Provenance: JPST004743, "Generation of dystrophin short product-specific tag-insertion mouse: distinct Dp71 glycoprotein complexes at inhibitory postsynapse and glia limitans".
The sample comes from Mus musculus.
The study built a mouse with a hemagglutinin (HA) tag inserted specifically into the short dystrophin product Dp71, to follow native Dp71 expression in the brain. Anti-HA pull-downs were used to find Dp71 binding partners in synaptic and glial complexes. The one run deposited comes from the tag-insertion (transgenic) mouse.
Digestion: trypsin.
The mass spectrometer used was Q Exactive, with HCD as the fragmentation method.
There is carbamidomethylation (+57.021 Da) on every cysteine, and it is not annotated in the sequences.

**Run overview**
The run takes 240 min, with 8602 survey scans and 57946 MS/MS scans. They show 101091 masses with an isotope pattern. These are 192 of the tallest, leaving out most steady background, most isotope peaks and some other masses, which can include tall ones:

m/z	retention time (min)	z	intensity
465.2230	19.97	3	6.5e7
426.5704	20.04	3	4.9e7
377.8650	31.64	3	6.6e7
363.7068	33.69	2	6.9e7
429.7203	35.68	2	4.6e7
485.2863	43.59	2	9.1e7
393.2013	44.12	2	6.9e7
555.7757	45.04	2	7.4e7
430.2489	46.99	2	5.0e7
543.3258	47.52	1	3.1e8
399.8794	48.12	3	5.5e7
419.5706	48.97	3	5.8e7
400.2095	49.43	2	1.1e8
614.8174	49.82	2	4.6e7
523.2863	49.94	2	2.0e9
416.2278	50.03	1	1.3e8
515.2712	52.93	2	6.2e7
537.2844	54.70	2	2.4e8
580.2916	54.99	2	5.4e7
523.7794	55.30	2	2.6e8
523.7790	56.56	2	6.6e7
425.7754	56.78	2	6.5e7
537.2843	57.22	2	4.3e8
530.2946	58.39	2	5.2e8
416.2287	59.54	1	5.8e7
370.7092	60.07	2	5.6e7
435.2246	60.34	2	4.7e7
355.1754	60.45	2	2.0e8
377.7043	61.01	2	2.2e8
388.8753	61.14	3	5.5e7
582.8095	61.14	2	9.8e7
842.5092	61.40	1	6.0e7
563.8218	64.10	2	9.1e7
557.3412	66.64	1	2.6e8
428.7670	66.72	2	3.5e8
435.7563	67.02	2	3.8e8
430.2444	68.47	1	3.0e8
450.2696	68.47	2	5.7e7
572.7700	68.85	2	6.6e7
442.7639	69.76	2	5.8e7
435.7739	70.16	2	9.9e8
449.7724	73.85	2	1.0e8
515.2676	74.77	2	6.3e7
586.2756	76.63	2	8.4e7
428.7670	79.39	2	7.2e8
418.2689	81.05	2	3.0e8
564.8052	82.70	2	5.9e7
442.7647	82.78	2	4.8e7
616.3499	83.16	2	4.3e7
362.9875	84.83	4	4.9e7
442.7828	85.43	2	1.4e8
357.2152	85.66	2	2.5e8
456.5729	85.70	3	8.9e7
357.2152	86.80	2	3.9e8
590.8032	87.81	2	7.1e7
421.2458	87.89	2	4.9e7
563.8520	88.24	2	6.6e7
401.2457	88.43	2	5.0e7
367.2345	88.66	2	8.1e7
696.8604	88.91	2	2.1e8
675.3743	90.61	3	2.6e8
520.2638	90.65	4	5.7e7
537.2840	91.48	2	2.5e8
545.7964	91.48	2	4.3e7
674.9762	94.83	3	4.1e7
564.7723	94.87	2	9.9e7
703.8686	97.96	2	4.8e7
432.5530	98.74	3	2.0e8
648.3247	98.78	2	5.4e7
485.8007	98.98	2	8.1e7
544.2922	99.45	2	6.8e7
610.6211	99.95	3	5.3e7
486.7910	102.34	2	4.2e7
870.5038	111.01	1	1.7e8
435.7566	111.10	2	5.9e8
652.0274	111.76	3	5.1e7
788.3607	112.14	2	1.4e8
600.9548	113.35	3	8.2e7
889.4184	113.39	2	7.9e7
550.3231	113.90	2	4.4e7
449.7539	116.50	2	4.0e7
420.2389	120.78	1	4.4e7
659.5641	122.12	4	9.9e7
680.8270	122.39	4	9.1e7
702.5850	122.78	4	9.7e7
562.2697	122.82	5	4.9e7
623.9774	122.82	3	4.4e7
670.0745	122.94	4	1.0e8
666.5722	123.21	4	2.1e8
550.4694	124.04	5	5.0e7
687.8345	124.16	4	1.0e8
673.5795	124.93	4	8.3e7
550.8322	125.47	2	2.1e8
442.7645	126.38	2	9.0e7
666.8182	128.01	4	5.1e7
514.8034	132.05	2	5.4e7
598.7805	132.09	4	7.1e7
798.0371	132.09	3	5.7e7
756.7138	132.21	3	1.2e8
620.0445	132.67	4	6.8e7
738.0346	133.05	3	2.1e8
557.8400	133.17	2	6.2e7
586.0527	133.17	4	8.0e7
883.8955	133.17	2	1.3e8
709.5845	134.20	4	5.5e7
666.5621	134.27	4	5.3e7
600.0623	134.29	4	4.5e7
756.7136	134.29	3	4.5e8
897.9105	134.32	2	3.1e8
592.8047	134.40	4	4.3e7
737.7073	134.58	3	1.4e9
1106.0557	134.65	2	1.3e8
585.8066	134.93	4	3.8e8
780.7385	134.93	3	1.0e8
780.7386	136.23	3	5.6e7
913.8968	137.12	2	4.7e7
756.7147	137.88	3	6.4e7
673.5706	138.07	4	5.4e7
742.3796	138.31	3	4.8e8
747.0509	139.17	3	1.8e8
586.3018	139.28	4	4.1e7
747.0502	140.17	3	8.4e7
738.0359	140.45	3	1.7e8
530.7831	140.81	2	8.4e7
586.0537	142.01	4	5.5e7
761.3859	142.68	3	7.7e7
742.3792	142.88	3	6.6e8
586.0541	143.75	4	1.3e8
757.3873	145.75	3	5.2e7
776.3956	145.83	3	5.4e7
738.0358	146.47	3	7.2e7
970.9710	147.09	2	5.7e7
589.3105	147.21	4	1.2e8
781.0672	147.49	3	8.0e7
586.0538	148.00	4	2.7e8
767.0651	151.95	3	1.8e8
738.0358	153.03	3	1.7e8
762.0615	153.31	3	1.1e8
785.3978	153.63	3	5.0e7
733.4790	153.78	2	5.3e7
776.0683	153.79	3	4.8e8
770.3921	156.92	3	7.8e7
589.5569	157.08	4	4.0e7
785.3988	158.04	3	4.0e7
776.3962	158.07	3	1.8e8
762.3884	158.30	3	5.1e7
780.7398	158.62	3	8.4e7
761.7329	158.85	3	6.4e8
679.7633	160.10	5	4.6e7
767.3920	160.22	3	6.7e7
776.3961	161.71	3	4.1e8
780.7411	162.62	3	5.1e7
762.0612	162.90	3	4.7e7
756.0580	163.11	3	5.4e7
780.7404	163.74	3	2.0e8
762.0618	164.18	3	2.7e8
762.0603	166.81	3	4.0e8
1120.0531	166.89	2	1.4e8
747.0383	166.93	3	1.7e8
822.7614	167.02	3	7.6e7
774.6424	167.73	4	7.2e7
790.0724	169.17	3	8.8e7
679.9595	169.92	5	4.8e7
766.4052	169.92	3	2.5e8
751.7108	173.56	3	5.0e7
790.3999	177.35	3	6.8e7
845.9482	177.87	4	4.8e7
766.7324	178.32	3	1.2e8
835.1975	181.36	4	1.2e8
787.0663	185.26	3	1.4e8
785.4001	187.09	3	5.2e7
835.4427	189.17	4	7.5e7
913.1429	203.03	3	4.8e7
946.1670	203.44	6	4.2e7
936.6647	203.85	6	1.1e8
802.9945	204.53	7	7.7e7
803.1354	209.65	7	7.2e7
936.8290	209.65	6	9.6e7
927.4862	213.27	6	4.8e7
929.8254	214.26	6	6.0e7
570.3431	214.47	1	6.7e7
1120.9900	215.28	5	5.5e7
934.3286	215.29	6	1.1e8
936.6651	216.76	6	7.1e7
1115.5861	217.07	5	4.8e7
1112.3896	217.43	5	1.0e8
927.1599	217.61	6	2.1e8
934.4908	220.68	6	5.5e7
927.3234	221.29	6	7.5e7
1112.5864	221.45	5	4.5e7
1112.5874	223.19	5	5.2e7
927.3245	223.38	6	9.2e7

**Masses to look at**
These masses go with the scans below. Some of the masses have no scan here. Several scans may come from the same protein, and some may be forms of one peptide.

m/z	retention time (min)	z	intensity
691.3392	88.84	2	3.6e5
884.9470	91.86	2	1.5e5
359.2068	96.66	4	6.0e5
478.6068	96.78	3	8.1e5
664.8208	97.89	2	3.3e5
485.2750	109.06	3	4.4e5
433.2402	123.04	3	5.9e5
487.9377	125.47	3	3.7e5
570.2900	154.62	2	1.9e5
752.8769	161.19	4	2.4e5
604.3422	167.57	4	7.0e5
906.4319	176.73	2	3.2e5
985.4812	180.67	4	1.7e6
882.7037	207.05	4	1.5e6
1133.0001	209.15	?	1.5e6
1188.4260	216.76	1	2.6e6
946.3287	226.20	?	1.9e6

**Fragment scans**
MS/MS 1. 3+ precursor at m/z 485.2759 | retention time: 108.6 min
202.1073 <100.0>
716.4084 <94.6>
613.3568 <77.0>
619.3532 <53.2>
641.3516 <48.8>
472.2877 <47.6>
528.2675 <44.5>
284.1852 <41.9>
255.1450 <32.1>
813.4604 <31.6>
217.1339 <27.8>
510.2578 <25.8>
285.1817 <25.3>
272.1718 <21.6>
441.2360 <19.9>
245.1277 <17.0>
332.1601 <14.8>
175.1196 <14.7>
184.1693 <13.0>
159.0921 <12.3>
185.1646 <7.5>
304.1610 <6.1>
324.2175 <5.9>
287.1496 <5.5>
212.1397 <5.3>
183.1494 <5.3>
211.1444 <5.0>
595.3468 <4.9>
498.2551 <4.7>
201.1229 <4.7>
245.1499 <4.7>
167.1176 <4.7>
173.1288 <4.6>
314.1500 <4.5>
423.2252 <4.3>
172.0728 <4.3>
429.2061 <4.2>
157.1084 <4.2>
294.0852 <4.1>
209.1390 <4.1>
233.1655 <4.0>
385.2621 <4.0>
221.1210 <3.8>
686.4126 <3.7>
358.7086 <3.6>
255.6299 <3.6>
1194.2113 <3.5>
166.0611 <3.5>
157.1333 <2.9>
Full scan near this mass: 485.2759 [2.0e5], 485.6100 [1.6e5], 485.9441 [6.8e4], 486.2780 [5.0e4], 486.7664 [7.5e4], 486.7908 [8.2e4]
Best hit: RFHSLPPFSIPR - 99%
Assignments:
- y6, 716.4084
- a5, 613.3568
- y5, 619.3532
- b5, 641.3516
- y4, 472.2877
- b4, 528.2675
- y2-NH3, 255.1450
- y7, 813.4604
- PF-CO internal, 217.1339
- b4-H2O, 510.2578
- y2, 272.1718
- b3, 441.2360
- PF internal, 245.1277
- PFS internal, 332.1601
- y1, 175.1196
- b2-NH3, 287.1496
- LP-CO internal, 183.1494
- LP internal, 211.1444
- SL internal, 201.1229
- SL-CO internal, 173.1288
- PFS-H2O internal, 314.1500
- b3-H2O, 423.2252
- y1-H2O, 157.1084
- b3++, 221.1210
- y6++, 358.7086
- b4-H2O++, 255.6299

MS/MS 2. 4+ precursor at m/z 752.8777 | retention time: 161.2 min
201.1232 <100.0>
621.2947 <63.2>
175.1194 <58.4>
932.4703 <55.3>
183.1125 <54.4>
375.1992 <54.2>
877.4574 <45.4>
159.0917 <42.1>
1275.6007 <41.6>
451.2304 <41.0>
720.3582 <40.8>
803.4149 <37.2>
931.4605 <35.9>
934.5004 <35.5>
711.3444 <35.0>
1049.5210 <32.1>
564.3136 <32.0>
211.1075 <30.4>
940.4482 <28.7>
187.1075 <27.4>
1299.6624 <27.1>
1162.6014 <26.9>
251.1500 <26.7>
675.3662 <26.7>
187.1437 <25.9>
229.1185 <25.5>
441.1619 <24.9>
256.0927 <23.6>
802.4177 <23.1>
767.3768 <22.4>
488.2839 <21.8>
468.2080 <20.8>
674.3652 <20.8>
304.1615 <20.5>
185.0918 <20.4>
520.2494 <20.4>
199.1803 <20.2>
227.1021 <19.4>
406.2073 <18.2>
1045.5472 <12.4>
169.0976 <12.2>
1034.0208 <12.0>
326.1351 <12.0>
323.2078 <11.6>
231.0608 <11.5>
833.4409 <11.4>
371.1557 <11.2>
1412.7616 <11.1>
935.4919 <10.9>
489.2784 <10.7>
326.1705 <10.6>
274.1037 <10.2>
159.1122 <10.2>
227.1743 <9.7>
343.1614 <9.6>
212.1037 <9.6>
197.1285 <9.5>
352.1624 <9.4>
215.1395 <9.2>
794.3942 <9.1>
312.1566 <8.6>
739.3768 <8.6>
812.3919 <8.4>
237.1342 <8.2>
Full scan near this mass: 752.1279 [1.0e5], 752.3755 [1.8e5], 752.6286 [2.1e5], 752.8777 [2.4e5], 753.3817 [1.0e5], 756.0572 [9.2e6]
Best hit: VDVHIM(ox)TQPPSGEWLHLDTLVTNSSGR as its M+3 isotope - 99%
Assignments:
- y6, 621.2947
- y1, 175.1194
- W immonium, 159.0917
- b4, 451.2304
- y7, 720.3582
- y9, 934.5004
- b6, 711.3444
- y10, 1049.5210
- b5, 564.3136
- b8, 940.4482
- a2, 187.1075
- y12, 1299.6624
- y11, 1162.6014
- SGE-H2O internal, 256.0927
- PPSGE internal, 468.2080
- y5, 520.2494
- y4, 406.2073
- y8, 833.4409
- PSGE internal, 371.1557
- y13, 1412.7616
- SGE internal, 274.1037
- DVH internal, 352.1624
- b7-H2O, 794.3942
- b7, 812.3919

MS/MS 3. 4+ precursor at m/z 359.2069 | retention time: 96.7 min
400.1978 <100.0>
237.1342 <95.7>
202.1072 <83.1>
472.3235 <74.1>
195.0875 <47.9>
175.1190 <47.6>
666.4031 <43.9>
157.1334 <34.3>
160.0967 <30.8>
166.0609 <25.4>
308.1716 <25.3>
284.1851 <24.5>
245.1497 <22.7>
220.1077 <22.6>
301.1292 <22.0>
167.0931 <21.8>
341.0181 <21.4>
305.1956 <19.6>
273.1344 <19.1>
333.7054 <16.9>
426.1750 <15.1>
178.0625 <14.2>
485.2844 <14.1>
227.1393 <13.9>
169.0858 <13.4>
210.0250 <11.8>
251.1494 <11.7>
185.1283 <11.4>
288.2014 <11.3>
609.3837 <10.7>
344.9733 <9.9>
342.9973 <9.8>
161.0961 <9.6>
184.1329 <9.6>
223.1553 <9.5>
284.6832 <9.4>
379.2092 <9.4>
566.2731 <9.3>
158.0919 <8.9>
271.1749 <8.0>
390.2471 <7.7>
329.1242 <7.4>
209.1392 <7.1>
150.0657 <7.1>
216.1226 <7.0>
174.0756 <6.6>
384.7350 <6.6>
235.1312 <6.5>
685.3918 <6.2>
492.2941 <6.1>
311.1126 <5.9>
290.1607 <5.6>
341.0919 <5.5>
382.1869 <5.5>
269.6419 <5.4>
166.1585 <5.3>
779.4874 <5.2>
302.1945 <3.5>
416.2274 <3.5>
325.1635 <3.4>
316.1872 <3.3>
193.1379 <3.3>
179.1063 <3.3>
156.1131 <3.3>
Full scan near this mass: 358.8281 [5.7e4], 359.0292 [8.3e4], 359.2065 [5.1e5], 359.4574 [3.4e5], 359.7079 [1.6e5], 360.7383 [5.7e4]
Best hit: VHYPSALGHLAIR - 99%
Assignments:
- b3, 400.1978
- b2, 237.1342
- y4, 472.3235
- GH internal, 195.0875
- y1, 175.1190
- y6, 666.4031
- AL-CO internal, 157.1334
- LGH internal, 308.1716
- HY internal, 301.1292
- GH-CO internal, 167.0931
- y5++, 305.1956
- HY-CO internal, 273.1344
- y6++, 333.7054
- HL internal, 251.1494
- AL internal, 185.1283
- y2, 288.2014
- y5, 609.3837
- HL-CO internal, 223.1553
- ALGH internal, 379.2092
- b5-H2O, 566.2731
- y1-NH3, 158.0919
- y2-NH3, 271.1749
- y7++, 390.2471
- a2, 209.1392
- b3-H2O, 382.1869
- y7, 779.4874

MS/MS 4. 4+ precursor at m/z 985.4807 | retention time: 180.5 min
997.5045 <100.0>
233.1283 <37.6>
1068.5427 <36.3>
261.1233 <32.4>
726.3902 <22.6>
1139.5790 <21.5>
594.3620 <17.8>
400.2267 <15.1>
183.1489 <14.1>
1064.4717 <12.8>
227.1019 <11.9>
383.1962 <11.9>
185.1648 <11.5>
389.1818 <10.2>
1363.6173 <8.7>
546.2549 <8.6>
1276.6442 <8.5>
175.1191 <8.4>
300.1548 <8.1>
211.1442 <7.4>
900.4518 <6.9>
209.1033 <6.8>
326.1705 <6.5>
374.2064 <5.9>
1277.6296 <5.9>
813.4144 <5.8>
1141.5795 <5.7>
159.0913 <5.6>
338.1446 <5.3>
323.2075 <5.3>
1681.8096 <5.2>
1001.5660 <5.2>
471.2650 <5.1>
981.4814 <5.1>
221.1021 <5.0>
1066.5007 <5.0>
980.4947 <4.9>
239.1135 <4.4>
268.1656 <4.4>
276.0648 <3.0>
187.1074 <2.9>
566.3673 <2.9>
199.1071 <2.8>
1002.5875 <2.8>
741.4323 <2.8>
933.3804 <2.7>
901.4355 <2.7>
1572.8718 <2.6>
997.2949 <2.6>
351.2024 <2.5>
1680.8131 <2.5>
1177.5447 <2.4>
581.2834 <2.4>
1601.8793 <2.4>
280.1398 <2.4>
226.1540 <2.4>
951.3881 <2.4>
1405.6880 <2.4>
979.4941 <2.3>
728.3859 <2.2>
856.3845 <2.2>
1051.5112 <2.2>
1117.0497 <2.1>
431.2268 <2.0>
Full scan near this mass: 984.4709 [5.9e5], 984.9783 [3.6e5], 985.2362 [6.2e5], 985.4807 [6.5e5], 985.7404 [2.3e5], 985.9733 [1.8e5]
Best hit: YPLGDGCSTLLADVLQTHNTVFQEHAAPSSPGTAPAGR as its M+3 isotope - 65% or YPLGDGCSTLLADVLQ(deam)THNTVFQEHAAPSSPGTAPAGR as its M+2 isotope - 15% or YPLGDGCSTLLADVLQTHN(deam)TVFQEHAAPSSPGTAPAGR as its M+2 isotope - 15%
Deamidation and a 13C precursor both add about 1 Da.
Assignments for the first candidate:
- y11, 997.5045
- a2, 233.1283
- y12, 1068.5427
- b2, 261.1233
- y8, 726.3902
- y13, 1139.5790
- y4, 400.2267
- PL-CO internal, 183.1489
- b10, 1064.4717
- y4-NH3, 383.1962
- b13, 1363.6173
- b5, 546.2549
- y14, 1276.6442
- y1, 175.1191
- LAD internal, 300.1548
- PL internal, 211.1442
- y10, 900.4518
- HA internal, 209.1033
- b3, 374.2064
- y9, 813.4144
- EHA internal, 338.1446
- y17 isotope, 1681.8096
- y5, 471.2650
- TH-H2O internal, 221.1021
- y21++, 1066.5007
- y11-NH3, 980.4947
- TH internal, 239.1135
- PLG internal, 268.1656
- b9-H2O, 933.3804
- y17, 1680.8131
- b11, 1177.5447
- HAA internal, 280.1398
- b9, 951.3881
- y15, 1405.6880
- y11-H2O, 979.4941
- y12-NH3, 1051.5112
- y22++, 1117.0497
- b4, 431.2268

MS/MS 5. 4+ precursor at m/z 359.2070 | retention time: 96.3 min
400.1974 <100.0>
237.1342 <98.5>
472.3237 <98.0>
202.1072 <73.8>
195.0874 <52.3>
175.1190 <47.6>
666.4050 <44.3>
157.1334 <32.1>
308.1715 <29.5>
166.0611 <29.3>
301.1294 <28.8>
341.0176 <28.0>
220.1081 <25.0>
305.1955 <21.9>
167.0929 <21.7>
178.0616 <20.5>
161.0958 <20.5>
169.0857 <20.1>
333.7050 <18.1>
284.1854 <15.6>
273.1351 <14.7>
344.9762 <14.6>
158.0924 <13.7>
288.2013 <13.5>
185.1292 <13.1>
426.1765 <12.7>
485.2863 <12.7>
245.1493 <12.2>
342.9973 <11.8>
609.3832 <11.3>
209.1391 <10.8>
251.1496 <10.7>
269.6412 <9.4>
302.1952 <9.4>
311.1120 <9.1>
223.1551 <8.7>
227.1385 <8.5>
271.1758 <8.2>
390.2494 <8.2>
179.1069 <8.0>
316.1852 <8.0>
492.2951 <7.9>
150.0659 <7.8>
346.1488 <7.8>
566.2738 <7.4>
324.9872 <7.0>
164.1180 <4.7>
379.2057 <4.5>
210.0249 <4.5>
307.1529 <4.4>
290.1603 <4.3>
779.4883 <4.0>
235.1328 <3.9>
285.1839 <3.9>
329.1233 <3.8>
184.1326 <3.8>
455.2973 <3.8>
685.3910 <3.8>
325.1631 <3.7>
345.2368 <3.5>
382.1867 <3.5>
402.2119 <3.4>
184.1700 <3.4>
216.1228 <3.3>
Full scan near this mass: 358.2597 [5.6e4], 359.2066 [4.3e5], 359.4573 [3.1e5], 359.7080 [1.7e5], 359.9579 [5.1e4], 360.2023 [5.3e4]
The same precursor as scan 3 and at about the same time. Recurring here: that scan's y2, y4, y5, y5++, y6, y6++, y7 and y7++.
Best hit: VHYPSALGHLAIR - 99%
Assignments:
- b3, 400.1974
- b2, 237.1342
- y4, 472.3237
- GH internal, 195.0874
- y1, 175.1190
- y6, 666.4050
- AL-CO internal, 157.1334
- LGH internal, 308.1715
- HY internal, 301.1294
- y5++, 305.1955
- GH-CO internal, 167.0929
- y6++, 333.7050
- HY-CO internal, 273.1351
- y1-NH3, 158.0924
- y2, 288.2013
- AL internal, 185.1292
- y5, 609.3832
- a2, 209.1391
- HL internal, 251.1496
- HL-CO internal, 223.1551
- y2-NH3, 271.1758
- y7++, 390.2494
- b5-H2O, 566.2738
- ALGH internal, 379.2057
- y7, 779.4883
- y4-NH3, 455.2973
- b3-H2O, 382.1867

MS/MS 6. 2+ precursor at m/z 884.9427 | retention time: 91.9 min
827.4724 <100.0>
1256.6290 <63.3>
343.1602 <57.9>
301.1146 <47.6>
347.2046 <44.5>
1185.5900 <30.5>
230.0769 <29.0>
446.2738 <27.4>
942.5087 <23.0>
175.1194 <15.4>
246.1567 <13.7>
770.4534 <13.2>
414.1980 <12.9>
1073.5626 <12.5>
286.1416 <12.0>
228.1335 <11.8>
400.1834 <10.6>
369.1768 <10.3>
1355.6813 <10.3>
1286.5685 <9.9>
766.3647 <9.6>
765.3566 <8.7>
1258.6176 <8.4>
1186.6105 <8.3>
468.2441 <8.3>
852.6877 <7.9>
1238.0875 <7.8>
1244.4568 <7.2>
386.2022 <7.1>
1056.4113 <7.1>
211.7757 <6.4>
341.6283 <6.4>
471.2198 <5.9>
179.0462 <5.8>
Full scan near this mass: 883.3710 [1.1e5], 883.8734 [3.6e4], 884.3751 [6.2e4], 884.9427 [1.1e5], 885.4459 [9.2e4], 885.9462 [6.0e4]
Best hit: INDAVANEDGPQVVTGR(me) - 70% or another sequence or form - 30%
Assignments:
- y8, 827.4724
- y12, 1256.6290
- b3, 343.1602
- NDA internal, 301.1146
- y3, 347.2046
- y11, 1185.5900
- ND internal, 230.0769
- y4, 446.2738
- y9, 942.5087
- y2, 246.1567
- y7, 770.4534
- b4, 414.1980
- DAV internal, 286.1416
- b2, 228.1335
- NDAV internal, 400.1834
- y13, 1355.6813
- a4, 386.2022

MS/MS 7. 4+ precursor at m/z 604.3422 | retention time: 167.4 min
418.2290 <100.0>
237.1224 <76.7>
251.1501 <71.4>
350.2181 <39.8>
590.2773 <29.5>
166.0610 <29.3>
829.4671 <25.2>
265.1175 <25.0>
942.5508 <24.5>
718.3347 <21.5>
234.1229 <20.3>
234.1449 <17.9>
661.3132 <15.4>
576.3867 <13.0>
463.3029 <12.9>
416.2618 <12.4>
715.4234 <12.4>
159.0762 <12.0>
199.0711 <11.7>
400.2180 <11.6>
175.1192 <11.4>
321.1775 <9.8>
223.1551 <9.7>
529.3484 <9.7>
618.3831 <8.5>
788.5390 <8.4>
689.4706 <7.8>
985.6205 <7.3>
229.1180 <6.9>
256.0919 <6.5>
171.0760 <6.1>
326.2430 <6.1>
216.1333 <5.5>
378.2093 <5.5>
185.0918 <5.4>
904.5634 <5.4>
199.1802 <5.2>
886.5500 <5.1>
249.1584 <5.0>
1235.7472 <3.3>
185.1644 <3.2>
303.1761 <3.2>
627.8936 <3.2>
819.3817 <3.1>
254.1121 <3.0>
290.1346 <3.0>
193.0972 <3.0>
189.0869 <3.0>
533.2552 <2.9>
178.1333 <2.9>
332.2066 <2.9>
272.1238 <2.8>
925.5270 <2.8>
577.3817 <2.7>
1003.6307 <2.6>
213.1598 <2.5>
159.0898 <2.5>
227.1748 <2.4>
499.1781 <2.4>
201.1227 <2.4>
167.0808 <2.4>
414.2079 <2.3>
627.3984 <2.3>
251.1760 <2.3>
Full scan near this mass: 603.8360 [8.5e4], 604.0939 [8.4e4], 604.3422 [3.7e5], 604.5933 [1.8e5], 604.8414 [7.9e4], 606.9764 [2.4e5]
Best hit: IHVLLLVLHGGTILDTGAGDPSSK as its M+1 isotope - 99%
Assignments:
- y4, 418.2290
- b2, 251.1501
- b3, 350.2181
- y6, 590.2773
- y8, 718.3347
- y2, 234.1449
- y7, 661.3132
- b5, 576.3867
- b4, 463.3029
- GT internal, 159.0762
- y4-H2O, 400.2180
- y3, 321.1775
- a2, 223.1551
- b12-H2O++, 618.3831
- b7, 788.5390
- b6, 689.4706
- LD internal, 229.1180
- VLL internal, 326.2430
- y2-H2O, 216.1333
- PS internal, 185.0918
- LL-CO internal, 199.1802
- VL-CO internal, 185.1644
- y9, 819.3817
- PSS-H2O internal, 254.1121
- y5, 533.2552
- b3-H2O, 332.2066
- PSS internal, 272.1238
- VL internal, 213.1598
- LL internal, 227.1748
- LD-CO internal, 201.1227
- PS-H2O internal, 167.0808

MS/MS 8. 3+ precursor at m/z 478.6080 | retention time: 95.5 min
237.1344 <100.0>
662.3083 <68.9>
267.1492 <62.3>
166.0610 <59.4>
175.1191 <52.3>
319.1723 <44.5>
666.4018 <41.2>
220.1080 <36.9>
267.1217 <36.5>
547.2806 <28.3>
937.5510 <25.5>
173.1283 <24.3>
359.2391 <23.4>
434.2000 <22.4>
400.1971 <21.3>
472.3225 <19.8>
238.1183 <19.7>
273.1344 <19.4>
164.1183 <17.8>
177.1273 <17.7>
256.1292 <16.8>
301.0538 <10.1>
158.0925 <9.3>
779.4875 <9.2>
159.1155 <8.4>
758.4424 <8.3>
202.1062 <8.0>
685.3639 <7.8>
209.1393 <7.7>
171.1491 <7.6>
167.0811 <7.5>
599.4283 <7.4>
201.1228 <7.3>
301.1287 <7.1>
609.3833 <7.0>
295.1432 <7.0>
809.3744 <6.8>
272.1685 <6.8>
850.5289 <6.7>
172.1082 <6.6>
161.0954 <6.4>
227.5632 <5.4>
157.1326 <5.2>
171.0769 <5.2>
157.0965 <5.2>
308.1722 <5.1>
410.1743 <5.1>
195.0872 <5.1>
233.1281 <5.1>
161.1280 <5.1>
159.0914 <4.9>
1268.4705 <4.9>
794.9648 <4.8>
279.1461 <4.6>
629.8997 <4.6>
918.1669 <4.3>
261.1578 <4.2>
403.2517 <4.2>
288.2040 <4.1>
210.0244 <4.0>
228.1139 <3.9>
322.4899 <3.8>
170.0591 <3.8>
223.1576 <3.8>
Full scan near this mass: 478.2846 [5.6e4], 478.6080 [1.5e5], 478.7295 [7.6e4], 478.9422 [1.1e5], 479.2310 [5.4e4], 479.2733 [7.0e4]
Same neutral mass as scan 5, at another charge. Recurring here: that scan's b2, b3, y1, y2, y4, y5, y6 and y7.
Best hit: VHYPSALGHLAIR - 99%
Assignments:
- b2, 237.1344
- y1, 175.1191
- y6, 666.4018
- y9, 937.5510
- y3, 359.2391
- b3, 400.1971
- y4, 472.3225
- PSA-H2O internal, 238.1183
- PSA internal, 256.1292
- y1-NH3, 158.0925
- y7, 779.4875
- a2, 209.1393
- y5, 609.3833
- y8, 850.5289
- LGH internal, 308.1722
- y2, 288.2040

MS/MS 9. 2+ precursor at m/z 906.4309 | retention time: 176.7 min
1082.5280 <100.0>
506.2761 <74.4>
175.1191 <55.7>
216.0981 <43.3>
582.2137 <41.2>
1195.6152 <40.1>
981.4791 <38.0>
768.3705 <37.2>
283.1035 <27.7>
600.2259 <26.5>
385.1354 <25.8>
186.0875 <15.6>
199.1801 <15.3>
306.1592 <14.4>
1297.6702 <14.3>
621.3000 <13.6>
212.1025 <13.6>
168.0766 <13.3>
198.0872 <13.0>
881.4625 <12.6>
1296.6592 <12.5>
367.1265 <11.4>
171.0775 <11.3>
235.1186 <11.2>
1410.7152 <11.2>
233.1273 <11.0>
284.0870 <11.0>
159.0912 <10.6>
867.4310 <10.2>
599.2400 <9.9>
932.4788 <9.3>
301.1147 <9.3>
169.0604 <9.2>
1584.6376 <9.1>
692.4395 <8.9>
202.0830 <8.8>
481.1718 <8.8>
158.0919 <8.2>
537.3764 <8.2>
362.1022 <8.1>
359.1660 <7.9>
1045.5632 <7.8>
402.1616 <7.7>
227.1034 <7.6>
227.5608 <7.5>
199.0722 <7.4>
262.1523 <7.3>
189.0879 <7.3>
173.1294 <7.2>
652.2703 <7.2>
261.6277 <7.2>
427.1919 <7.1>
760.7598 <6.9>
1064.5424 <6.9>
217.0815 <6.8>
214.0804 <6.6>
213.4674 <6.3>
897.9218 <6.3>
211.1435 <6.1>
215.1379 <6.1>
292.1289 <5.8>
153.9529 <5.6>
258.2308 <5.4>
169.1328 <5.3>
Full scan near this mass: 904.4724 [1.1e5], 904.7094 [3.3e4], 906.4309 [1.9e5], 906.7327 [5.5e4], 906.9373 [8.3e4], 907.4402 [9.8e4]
Best hit: QGDTNTITNVFDTVMR - 99%
Assignments:
- y9, 1082.5280
- y4, 506.2761
- y1, 175.1191
- TN internal, 216.0981
- y10, 1195.6152
- y8, 981.4791
- y6, 768.3705
- b3-H2O, 283.1035
- b6-NH3, 600.2259
- b4-NH3, 385.1354
- b2, 186.0875
- y2, 306.1592
- y11 isotope, 1297.6702
- y5, 621.3000
- b2-H2O, 168.0766
- TN-H2O internal, 198.0872
- y11, 1296.6592
- y12, 1410.7152
- b3-NH3, 284.0870
- y7, 867.4310
- b6-H2O, 599.2400
- b3, 301.1147
- b2-NH3, 169.0604
- a2, 158.0919
- b4, 402.1616
- DT-H2O internal, 199.0722
- DT-CO internal, 189.0879
- DT internal, 217.0815
- prec-NH3++, 897.9218
- TI internal, 215.1379

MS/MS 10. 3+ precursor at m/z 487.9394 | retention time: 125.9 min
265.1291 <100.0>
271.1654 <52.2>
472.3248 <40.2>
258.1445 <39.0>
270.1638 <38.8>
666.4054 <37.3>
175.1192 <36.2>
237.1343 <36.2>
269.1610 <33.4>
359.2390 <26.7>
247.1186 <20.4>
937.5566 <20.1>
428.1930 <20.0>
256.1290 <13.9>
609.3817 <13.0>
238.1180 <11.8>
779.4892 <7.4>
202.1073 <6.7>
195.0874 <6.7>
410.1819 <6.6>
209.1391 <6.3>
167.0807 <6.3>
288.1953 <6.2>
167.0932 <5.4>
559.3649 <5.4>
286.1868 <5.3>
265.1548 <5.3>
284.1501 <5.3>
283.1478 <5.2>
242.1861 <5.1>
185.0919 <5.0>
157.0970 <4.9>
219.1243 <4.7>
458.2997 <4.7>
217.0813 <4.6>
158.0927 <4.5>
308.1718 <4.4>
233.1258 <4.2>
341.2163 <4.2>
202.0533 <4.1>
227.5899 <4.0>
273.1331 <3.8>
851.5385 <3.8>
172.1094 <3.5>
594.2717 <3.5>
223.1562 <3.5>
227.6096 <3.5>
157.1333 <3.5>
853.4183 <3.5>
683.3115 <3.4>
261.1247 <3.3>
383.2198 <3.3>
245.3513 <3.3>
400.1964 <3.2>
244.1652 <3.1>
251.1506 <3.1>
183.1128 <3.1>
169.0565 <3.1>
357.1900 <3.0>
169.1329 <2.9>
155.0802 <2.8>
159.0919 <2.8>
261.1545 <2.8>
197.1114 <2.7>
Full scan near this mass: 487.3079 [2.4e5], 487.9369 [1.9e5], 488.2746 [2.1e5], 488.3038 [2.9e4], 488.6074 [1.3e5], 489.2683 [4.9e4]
Best hit: (fo)-VHYPSALGHLAIR - 45% or another sequence or form - 55%
Assignments:
- b2, 265.1291
- y4, 472.3248
- y6, 666.4054
- y1, 175.1192
- a2, 237.1343
- y3, 359.2390
- b2-H2O, 247.1186
- y9, 937.5566
- b3, 428.1930
- PSA internal, 256.1290
- y5, 609.3817
- PSA-H2O internal, 238.1180
- y7, 779.4892
- GH internal, 195.0874
- b3-H2O, 410.1819
- PS-H2O internal, 167.0807
- GH-CO internal, 167.0932
- PS internal, 185.0919
- PS-CO internal, 157.0970
- y1-NH3, 158.0927
- LGH internal, 308.1718
- b5-H2O, 594.2717
- HL-CO internal, 223.1562
- b8, 853.4183
- b6, 683.3115
- YP internal, 261.1247
- a3, 400.1964
- HL internal, 251.1506

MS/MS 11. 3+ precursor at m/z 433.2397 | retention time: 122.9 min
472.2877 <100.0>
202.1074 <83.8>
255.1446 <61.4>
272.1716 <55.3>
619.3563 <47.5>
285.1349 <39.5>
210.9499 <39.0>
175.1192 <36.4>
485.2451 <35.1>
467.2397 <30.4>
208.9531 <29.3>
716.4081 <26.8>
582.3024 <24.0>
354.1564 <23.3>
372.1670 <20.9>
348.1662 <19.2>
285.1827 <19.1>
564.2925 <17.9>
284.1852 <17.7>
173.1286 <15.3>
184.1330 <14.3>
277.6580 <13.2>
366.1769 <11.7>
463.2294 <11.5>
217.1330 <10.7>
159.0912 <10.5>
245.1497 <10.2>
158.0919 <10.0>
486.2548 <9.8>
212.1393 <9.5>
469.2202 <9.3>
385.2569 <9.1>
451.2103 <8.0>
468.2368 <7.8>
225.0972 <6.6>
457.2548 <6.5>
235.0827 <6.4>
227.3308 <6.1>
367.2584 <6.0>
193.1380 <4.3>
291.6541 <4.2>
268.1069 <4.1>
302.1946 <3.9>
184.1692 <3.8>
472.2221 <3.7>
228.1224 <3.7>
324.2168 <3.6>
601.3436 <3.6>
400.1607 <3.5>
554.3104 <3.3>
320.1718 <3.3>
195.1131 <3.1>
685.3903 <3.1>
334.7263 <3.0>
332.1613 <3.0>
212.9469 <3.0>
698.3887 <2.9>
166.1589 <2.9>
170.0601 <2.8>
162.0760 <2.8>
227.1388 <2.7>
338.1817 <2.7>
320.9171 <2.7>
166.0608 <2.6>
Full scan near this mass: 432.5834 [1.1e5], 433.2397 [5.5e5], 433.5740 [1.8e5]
Relative to scan 1, this peptide measures about 156.11 Da lighter. The peaks in common include scan 1's y1, y2, y4, y5 and y6. Shifted by that mass: that scan's b3 to 285.1349 (b2 here), b4 to 372.1670 (b3 here).
Best hit: FHSLPPFSIPR - 99%
Assignments:
- y4, 472.2877
- y2-NH3, 255.1446
- y2, 272.1716
- y5, 619.3563
- b2, 285.1349
- y1, 175.1192
- b4-H2O, 467.2397
- y6, 716.4081
- b5, 582.3024
- b3-H2O, 354.1564
- b3, 372.1670
- b5-H2O, 564.2925
- y1-NH3, 158.0919
- y3, 385.2569
- HS internal, 225.0972
- b5++, 291.6541
- y5-H2O, 601.3436
- a5, 554.3104
- HSL-H2O internal, 320.1718
- PP internal, 195.1131
- PFS internal, 332.1613
- HSL internal, 338.1817

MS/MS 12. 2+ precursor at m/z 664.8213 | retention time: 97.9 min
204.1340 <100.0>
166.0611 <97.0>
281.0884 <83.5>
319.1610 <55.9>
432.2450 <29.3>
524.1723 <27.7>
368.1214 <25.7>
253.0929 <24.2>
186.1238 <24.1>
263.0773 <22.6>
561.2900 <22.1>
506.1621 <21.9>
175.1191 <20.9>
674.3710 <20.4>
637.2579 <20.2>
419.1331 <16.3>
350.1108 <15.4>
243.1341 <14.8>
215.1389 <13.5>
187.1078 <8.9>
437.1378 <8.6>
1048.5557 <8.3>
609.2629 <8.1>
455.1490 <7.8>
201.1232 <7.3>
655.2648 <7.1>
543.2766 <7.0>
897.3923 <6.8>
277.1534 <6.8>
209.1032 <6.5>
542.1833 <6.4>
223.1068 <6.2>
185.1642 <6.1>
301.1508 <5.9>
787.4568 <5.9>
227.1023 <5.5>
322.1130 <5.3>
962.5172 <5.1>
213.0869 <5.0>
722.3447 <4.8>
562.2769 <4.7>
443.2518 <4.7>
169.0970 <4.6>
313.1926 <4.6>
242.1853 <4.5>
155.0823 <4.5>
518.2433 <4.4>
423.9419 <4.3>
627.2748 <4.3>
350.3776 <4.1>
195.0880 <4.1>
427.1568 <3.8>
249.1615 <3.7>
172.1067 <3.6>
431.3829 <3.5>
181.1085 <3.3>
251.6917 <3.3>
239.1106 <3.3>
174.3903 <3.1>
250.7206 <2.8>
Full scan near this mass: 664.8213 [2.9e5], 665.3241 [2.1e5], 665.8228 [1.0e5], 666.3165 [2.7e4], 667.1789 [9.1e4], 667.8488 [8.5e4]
Best hit: (fo)-HDSSSILELDGK - 90%
Assignments:
- y2, 204.1340
- b1, 166.0611
- b2, 281.0884
- y3, 319.1610
- y4, 432.2450
- b5-H2O, 524.1723
- b3, 368.1214
- a2, 253.0929
- y2-H2O, 186.1238
- b2-H2O, 263.0773
- y5, 561.2900
- y6, 674.3710
- b6-H2O, 637.2579
- b3-H2O, 350.1108
- LE internal, 243.1341
- LE-CO internal, 215.1389
- y2-NH3, 187.1078
- b4-H2O, 437.1378
- y10, 1048.5557
- b4, 455.1490
- SI internal, 201.1232
- b6, 655.2648
- y5-H2O, 543.2766
- b8, 897.3923
- b5, 542.1833
- y3-H2O, 301.1508
- y7, 787.4568
- SILE internal, 443.2518
- a6, 627.2748
- a4, 427.1568

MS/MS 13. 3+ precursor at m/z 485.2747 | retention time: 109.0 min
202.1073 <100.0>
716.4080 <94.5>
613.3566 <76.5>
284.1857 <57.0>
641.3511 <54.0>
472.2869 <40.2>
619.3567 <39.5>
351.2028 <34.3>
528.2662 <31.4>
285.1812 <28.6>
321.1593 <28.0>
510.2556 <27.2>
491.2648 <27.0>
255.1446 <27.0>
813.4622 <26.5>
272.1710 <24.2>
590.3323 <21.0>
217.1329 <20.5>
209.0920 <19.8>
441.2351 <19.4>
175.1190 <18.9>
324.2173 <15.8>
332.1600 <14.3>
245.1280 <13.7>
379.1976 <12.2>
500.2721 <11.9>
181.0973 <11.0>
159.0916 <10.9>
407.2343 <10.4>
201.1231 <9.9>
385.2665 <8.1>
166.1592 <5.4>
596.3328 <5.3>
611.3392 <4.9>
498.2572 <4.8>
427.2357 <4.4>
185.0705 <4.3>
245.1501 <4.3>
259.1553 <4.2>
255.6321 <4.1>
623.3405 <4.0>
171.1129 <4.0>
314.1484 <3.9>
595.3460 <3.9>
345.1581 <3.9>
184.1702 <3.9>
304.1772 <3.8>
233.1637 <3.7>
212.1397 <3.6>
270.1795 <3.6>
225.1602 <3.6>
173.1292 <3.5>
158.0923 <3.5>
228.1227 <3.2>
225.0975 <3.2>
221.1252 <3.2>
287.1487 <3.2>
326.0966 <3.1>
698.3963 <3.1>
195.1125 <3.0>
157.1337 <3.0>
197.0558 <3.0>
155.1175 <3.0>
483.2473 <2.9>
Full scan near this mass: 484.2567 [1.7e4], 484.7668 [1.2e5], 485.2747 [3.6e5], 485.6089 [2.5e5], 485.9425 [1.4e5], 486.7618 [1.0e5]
The same precursor as scan 1 and at about the same time. The peaks in common include that scan's b4, b5, y1, y2, y4, y5, y6 and y7.
Best hit: RFHSLPPFSIPR - 99%
Assignments:
- y6, 716.4080
- a5, 613.3566
- b5, 641.3511
- y4, 472.2869
- y5, 619.3567
- b4, 528.2662
- b4-H2O, 510.2556
- y2-NH3, 255.1446
- y7, 813.4622
- y2, 272.1710
- PF-CO internal, 217.1329
- b3, 441.2351
- y1, 175.1190
- PFS internal, 332.1600
- PF internal, 245.1280
- a4, 500.2721
- y7++, 407.2343
- SL internal, 201.1231
- b4-H2O++, 255.6321
- b5-H2O, 623.3405
- PFS-H2O internal, 314.1484
- b2, 304.1772
- SL-CO internal, 173.1292
- y1-NH3, 158.0923
- HS internal, 225.0975
- b2-NH3, 287.1487
- y6-H2O, 698.3963
- PP internal, 195.1125

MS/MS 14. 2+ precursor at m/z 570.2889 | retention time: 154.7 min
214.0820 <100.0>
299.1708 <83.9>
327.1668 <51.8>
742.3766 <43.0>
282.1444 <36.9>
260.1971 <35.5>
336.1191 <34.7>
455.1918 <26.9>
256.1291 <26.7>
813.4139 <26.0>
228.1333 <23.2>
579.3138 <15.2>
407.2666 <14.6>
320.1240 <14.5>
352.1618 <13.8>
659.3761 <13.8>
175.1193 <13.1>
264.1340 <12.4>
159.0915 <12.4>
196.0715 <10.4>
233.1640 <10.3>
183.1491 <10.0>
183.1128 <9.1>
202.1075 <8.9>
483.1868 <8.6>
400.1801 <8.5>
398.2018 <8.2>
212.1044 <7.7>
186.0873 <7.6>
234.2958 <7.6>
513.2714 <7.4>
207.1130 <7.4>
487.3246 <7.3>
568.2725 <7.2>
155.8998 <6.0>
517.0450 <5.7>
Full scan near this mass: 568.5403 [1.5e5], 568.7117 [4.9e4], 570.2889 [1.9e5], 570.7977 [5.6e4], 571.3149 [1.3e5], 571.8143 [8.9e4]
Best hit: (fo)-ANLAYGDFIK - 90%
Assignments:
- b2, 214.0820
- a3, 299.1708
- b3, 327.1668
- y6, 742.3766
- y2, 260.1971
- YGD internal, 336.1191
- y7, 813.4139
- NL internal, 228.1333
- y5, 579.3138
- y3, 407.2666
- GDF internal, 320.1240
- b2-H2O, 196.0715
- YGDF internal, 483.1868
- b4, 398.2018
- a2, 186.0873

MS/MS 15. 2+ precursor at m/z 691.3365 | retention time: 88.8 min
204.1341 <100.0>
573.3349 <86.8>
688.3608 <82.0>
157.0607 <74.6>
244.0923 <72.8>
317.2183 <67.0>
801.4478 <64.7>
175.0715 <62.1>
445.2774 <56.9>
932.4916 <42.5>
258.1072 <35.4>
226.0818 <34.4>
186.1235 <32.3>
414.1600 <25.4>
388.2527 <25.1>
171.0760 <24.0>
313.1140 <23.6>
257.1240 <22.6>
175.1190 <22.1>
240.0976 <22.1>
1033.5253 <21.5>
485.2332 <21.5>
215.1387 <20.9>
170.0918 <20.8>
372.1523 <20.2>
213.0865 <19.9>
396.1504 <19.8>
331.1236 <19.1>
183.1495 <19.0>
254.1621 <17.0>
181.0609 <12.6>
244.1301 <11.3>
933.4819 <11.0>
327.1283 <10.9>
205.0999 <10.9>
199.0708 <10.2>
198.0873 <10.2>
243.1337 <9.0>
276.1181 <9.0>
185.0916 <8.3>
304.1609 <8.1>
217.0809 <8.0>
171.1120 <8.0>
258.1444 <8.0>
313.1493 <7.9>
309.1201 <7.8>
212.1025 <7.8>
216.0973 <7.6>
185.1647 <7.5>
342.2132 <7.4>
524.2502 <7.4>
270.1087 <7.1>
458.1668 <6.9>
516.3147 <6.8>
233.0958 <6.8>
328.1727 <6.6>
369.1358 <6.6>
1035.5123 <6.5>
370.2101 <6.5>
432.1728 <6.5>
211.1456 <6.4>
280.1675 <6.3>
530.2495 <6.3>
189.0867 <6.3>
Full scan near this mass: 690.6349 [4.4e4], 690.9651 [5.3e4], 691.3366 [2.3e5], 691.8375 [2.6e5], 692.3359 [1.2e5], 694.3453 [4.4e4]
Best hit: SSSSTMLDGAGALGK - 99%
Assignments:
- y2, 204.1341
- y7, 573.3349
- y8, 688.3608
- b2-H2O, 157.0607
- b3-H2O, 244.0923
- y3, 317.2183
- y9, 801.4478
- b2, 175.0715
- y5, 445.2774
- y10, 932.4916
- SST-H2O internal, 258.1072
- y2-H2O, 186.1235
- y4, 388.2527
- ST-H2O internal, 171.0760
- GAGA internal, 257.1240
- y11, 1033.5253
- b4-H2O, 331.1236
- TM-CO internal, 205.0999
- SST internal, 276.1181
- LG internal, 171.1120
- y6, 516.3147
- TM internal, 233.0958
- b5-H2O, 432.1728
- ST internal, 189.0867

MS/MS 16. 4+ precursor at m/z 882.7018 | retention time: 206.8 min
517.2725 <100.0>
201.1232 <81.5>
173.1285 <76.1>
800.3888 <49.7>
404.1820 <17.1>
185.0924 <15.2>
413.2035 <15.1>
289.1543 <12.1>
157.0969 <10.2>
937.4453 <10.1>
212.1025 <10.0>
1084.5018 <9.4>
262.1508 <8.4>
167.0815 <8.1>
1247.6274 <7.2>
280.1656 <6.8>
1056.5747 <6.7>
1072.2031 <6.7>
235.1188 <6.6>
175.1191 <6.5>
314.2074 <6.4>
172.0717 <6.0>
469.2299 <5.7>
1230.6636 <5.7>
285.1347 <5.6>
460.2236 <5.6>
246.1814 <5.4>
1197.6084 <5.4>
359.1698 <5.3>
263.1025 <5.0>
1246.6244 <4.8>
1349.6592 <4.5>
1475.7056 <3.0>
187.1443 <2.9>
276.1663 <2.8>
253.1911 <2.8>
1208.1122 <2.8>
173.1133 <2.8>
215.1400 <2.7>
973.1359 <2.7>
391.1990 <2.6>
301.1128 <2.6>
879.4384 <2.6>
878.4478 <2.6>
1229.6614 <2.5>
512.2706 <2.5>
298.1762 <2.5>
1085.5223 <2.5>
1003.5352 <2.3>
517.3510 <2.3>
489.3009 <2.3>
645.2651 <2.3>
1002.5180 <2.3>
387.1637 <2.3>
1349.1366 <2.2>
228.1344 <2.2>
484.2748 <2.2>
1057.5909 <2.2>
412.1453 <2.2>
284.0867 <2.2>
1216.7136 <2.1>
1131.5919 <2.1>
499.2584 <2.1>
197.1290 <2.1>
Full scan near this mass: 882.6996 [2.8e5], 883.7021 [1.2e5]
Best hit: TVIPSLDVFQLRPACQQVYN(deam)LFHPADPSASR - 60% or TVIPSLDVFQLRPACQQVYNLFHPADPSASR as its M+1 isotope - 15% or another sequence or form - 25%
Deamidation and a 13C precursor both add about 1 Da.
Assignments for the first candidate:
- y5, 517.2725
- b2, 201.1232
- a2, 173.1285
- y8, 800.3888
- PS internal, 185.0924
- PSLD internal, 413.2035
- PS-CO internal, 157.0969
- y9, 937.4453
- y10, 1084.5018
- y2, 262.1508
- PS-H2O internal, 167.0815
- IPS-H2O internal, 280.1656
- y28+++, 1072.2031
- HP internal, 235.1188
- y1, 175.1191
- b3, 314.2074
- y9++, 469.2299
- FH internal, 285.1347
- y9-H2O++, 460.2236
- y11, 1197.6084
- y13, 1475.7056
- y25+++, 973.1359
- QVY internal, 391.1990
- prec-NH3++++, 878.4478
- PSLDV internal, 512.2706
- IPS internal, 298.1762
- QV internal, 228.1344
- y5-H2O, 499.2584

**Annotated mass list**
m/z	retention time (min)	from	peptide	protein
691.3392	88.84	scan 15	SSSSTMLDGAGALGK	Pitpnm2
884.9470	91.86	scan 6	INDAVANEDGPQVVTGR(me) (uncertain)	Pitpnm2, if the peptide is right
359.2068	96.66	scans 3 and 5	VHYPSALGHLAIR	Pitpnm2
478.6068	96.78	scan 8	VHYPSALGHLAIR	Pitpnm2
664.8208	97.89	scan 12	(fo)-HDSSSILELDGK	Pitpnm2
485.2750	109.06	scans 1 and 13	RFHSLPPFSIPR	Pitpnm2
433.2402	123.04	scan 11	FHSLPPFSIPR	Pitpnm2
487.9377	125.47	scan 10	(fo)-VHYPSALGHLAIR (only a guess)	Pitpnm2, if the peptide is right
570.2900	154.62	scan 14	(fo)-ANLAYGDFIK	Pitpnm2
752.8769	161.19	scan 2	VDVHIM(ox)TQPPSGEWLHLDTLVTNSSGR as its M+3 isotope	Pitpnm2
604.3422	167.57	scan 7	IHVLLLVLHGGTILDTGAGDPSSK as its M+1 isotope	Pitpnm2
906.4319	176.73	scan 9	QGDTNTITNVFDTVMR	Pitpnm2
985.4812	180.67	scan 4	YPLGDGCSTLLADVLQTHNTVFQEHAAPSSPGTAPAGR as its M+3 isotope (uncertain)	Pitpnm2
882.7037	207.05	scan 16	TVIPSLDVFQLRPACQQVYN(deam)LFHPADPSASR (uncertain)	Pitpnm2, if the peptide is right
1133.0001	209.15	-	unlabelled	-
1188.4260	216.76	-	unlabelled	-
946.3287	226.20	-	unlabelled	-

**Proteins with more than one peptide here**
- Scans 1, 2, 3, 4, 5, 7, 8, 9, 11, 12, 13, 14 and 15: 10 peptides of Membrane-associated phosphatidylinositol transfer protein 2 (Pitpnm2, Q6ZPQ6). These scans cover residues 419-471, 532-541, 686-700, 762-773, 777-814, 950-961 and 1025-1051 of its 1335 residues. Scans 6, 10 and 16 may belong here too.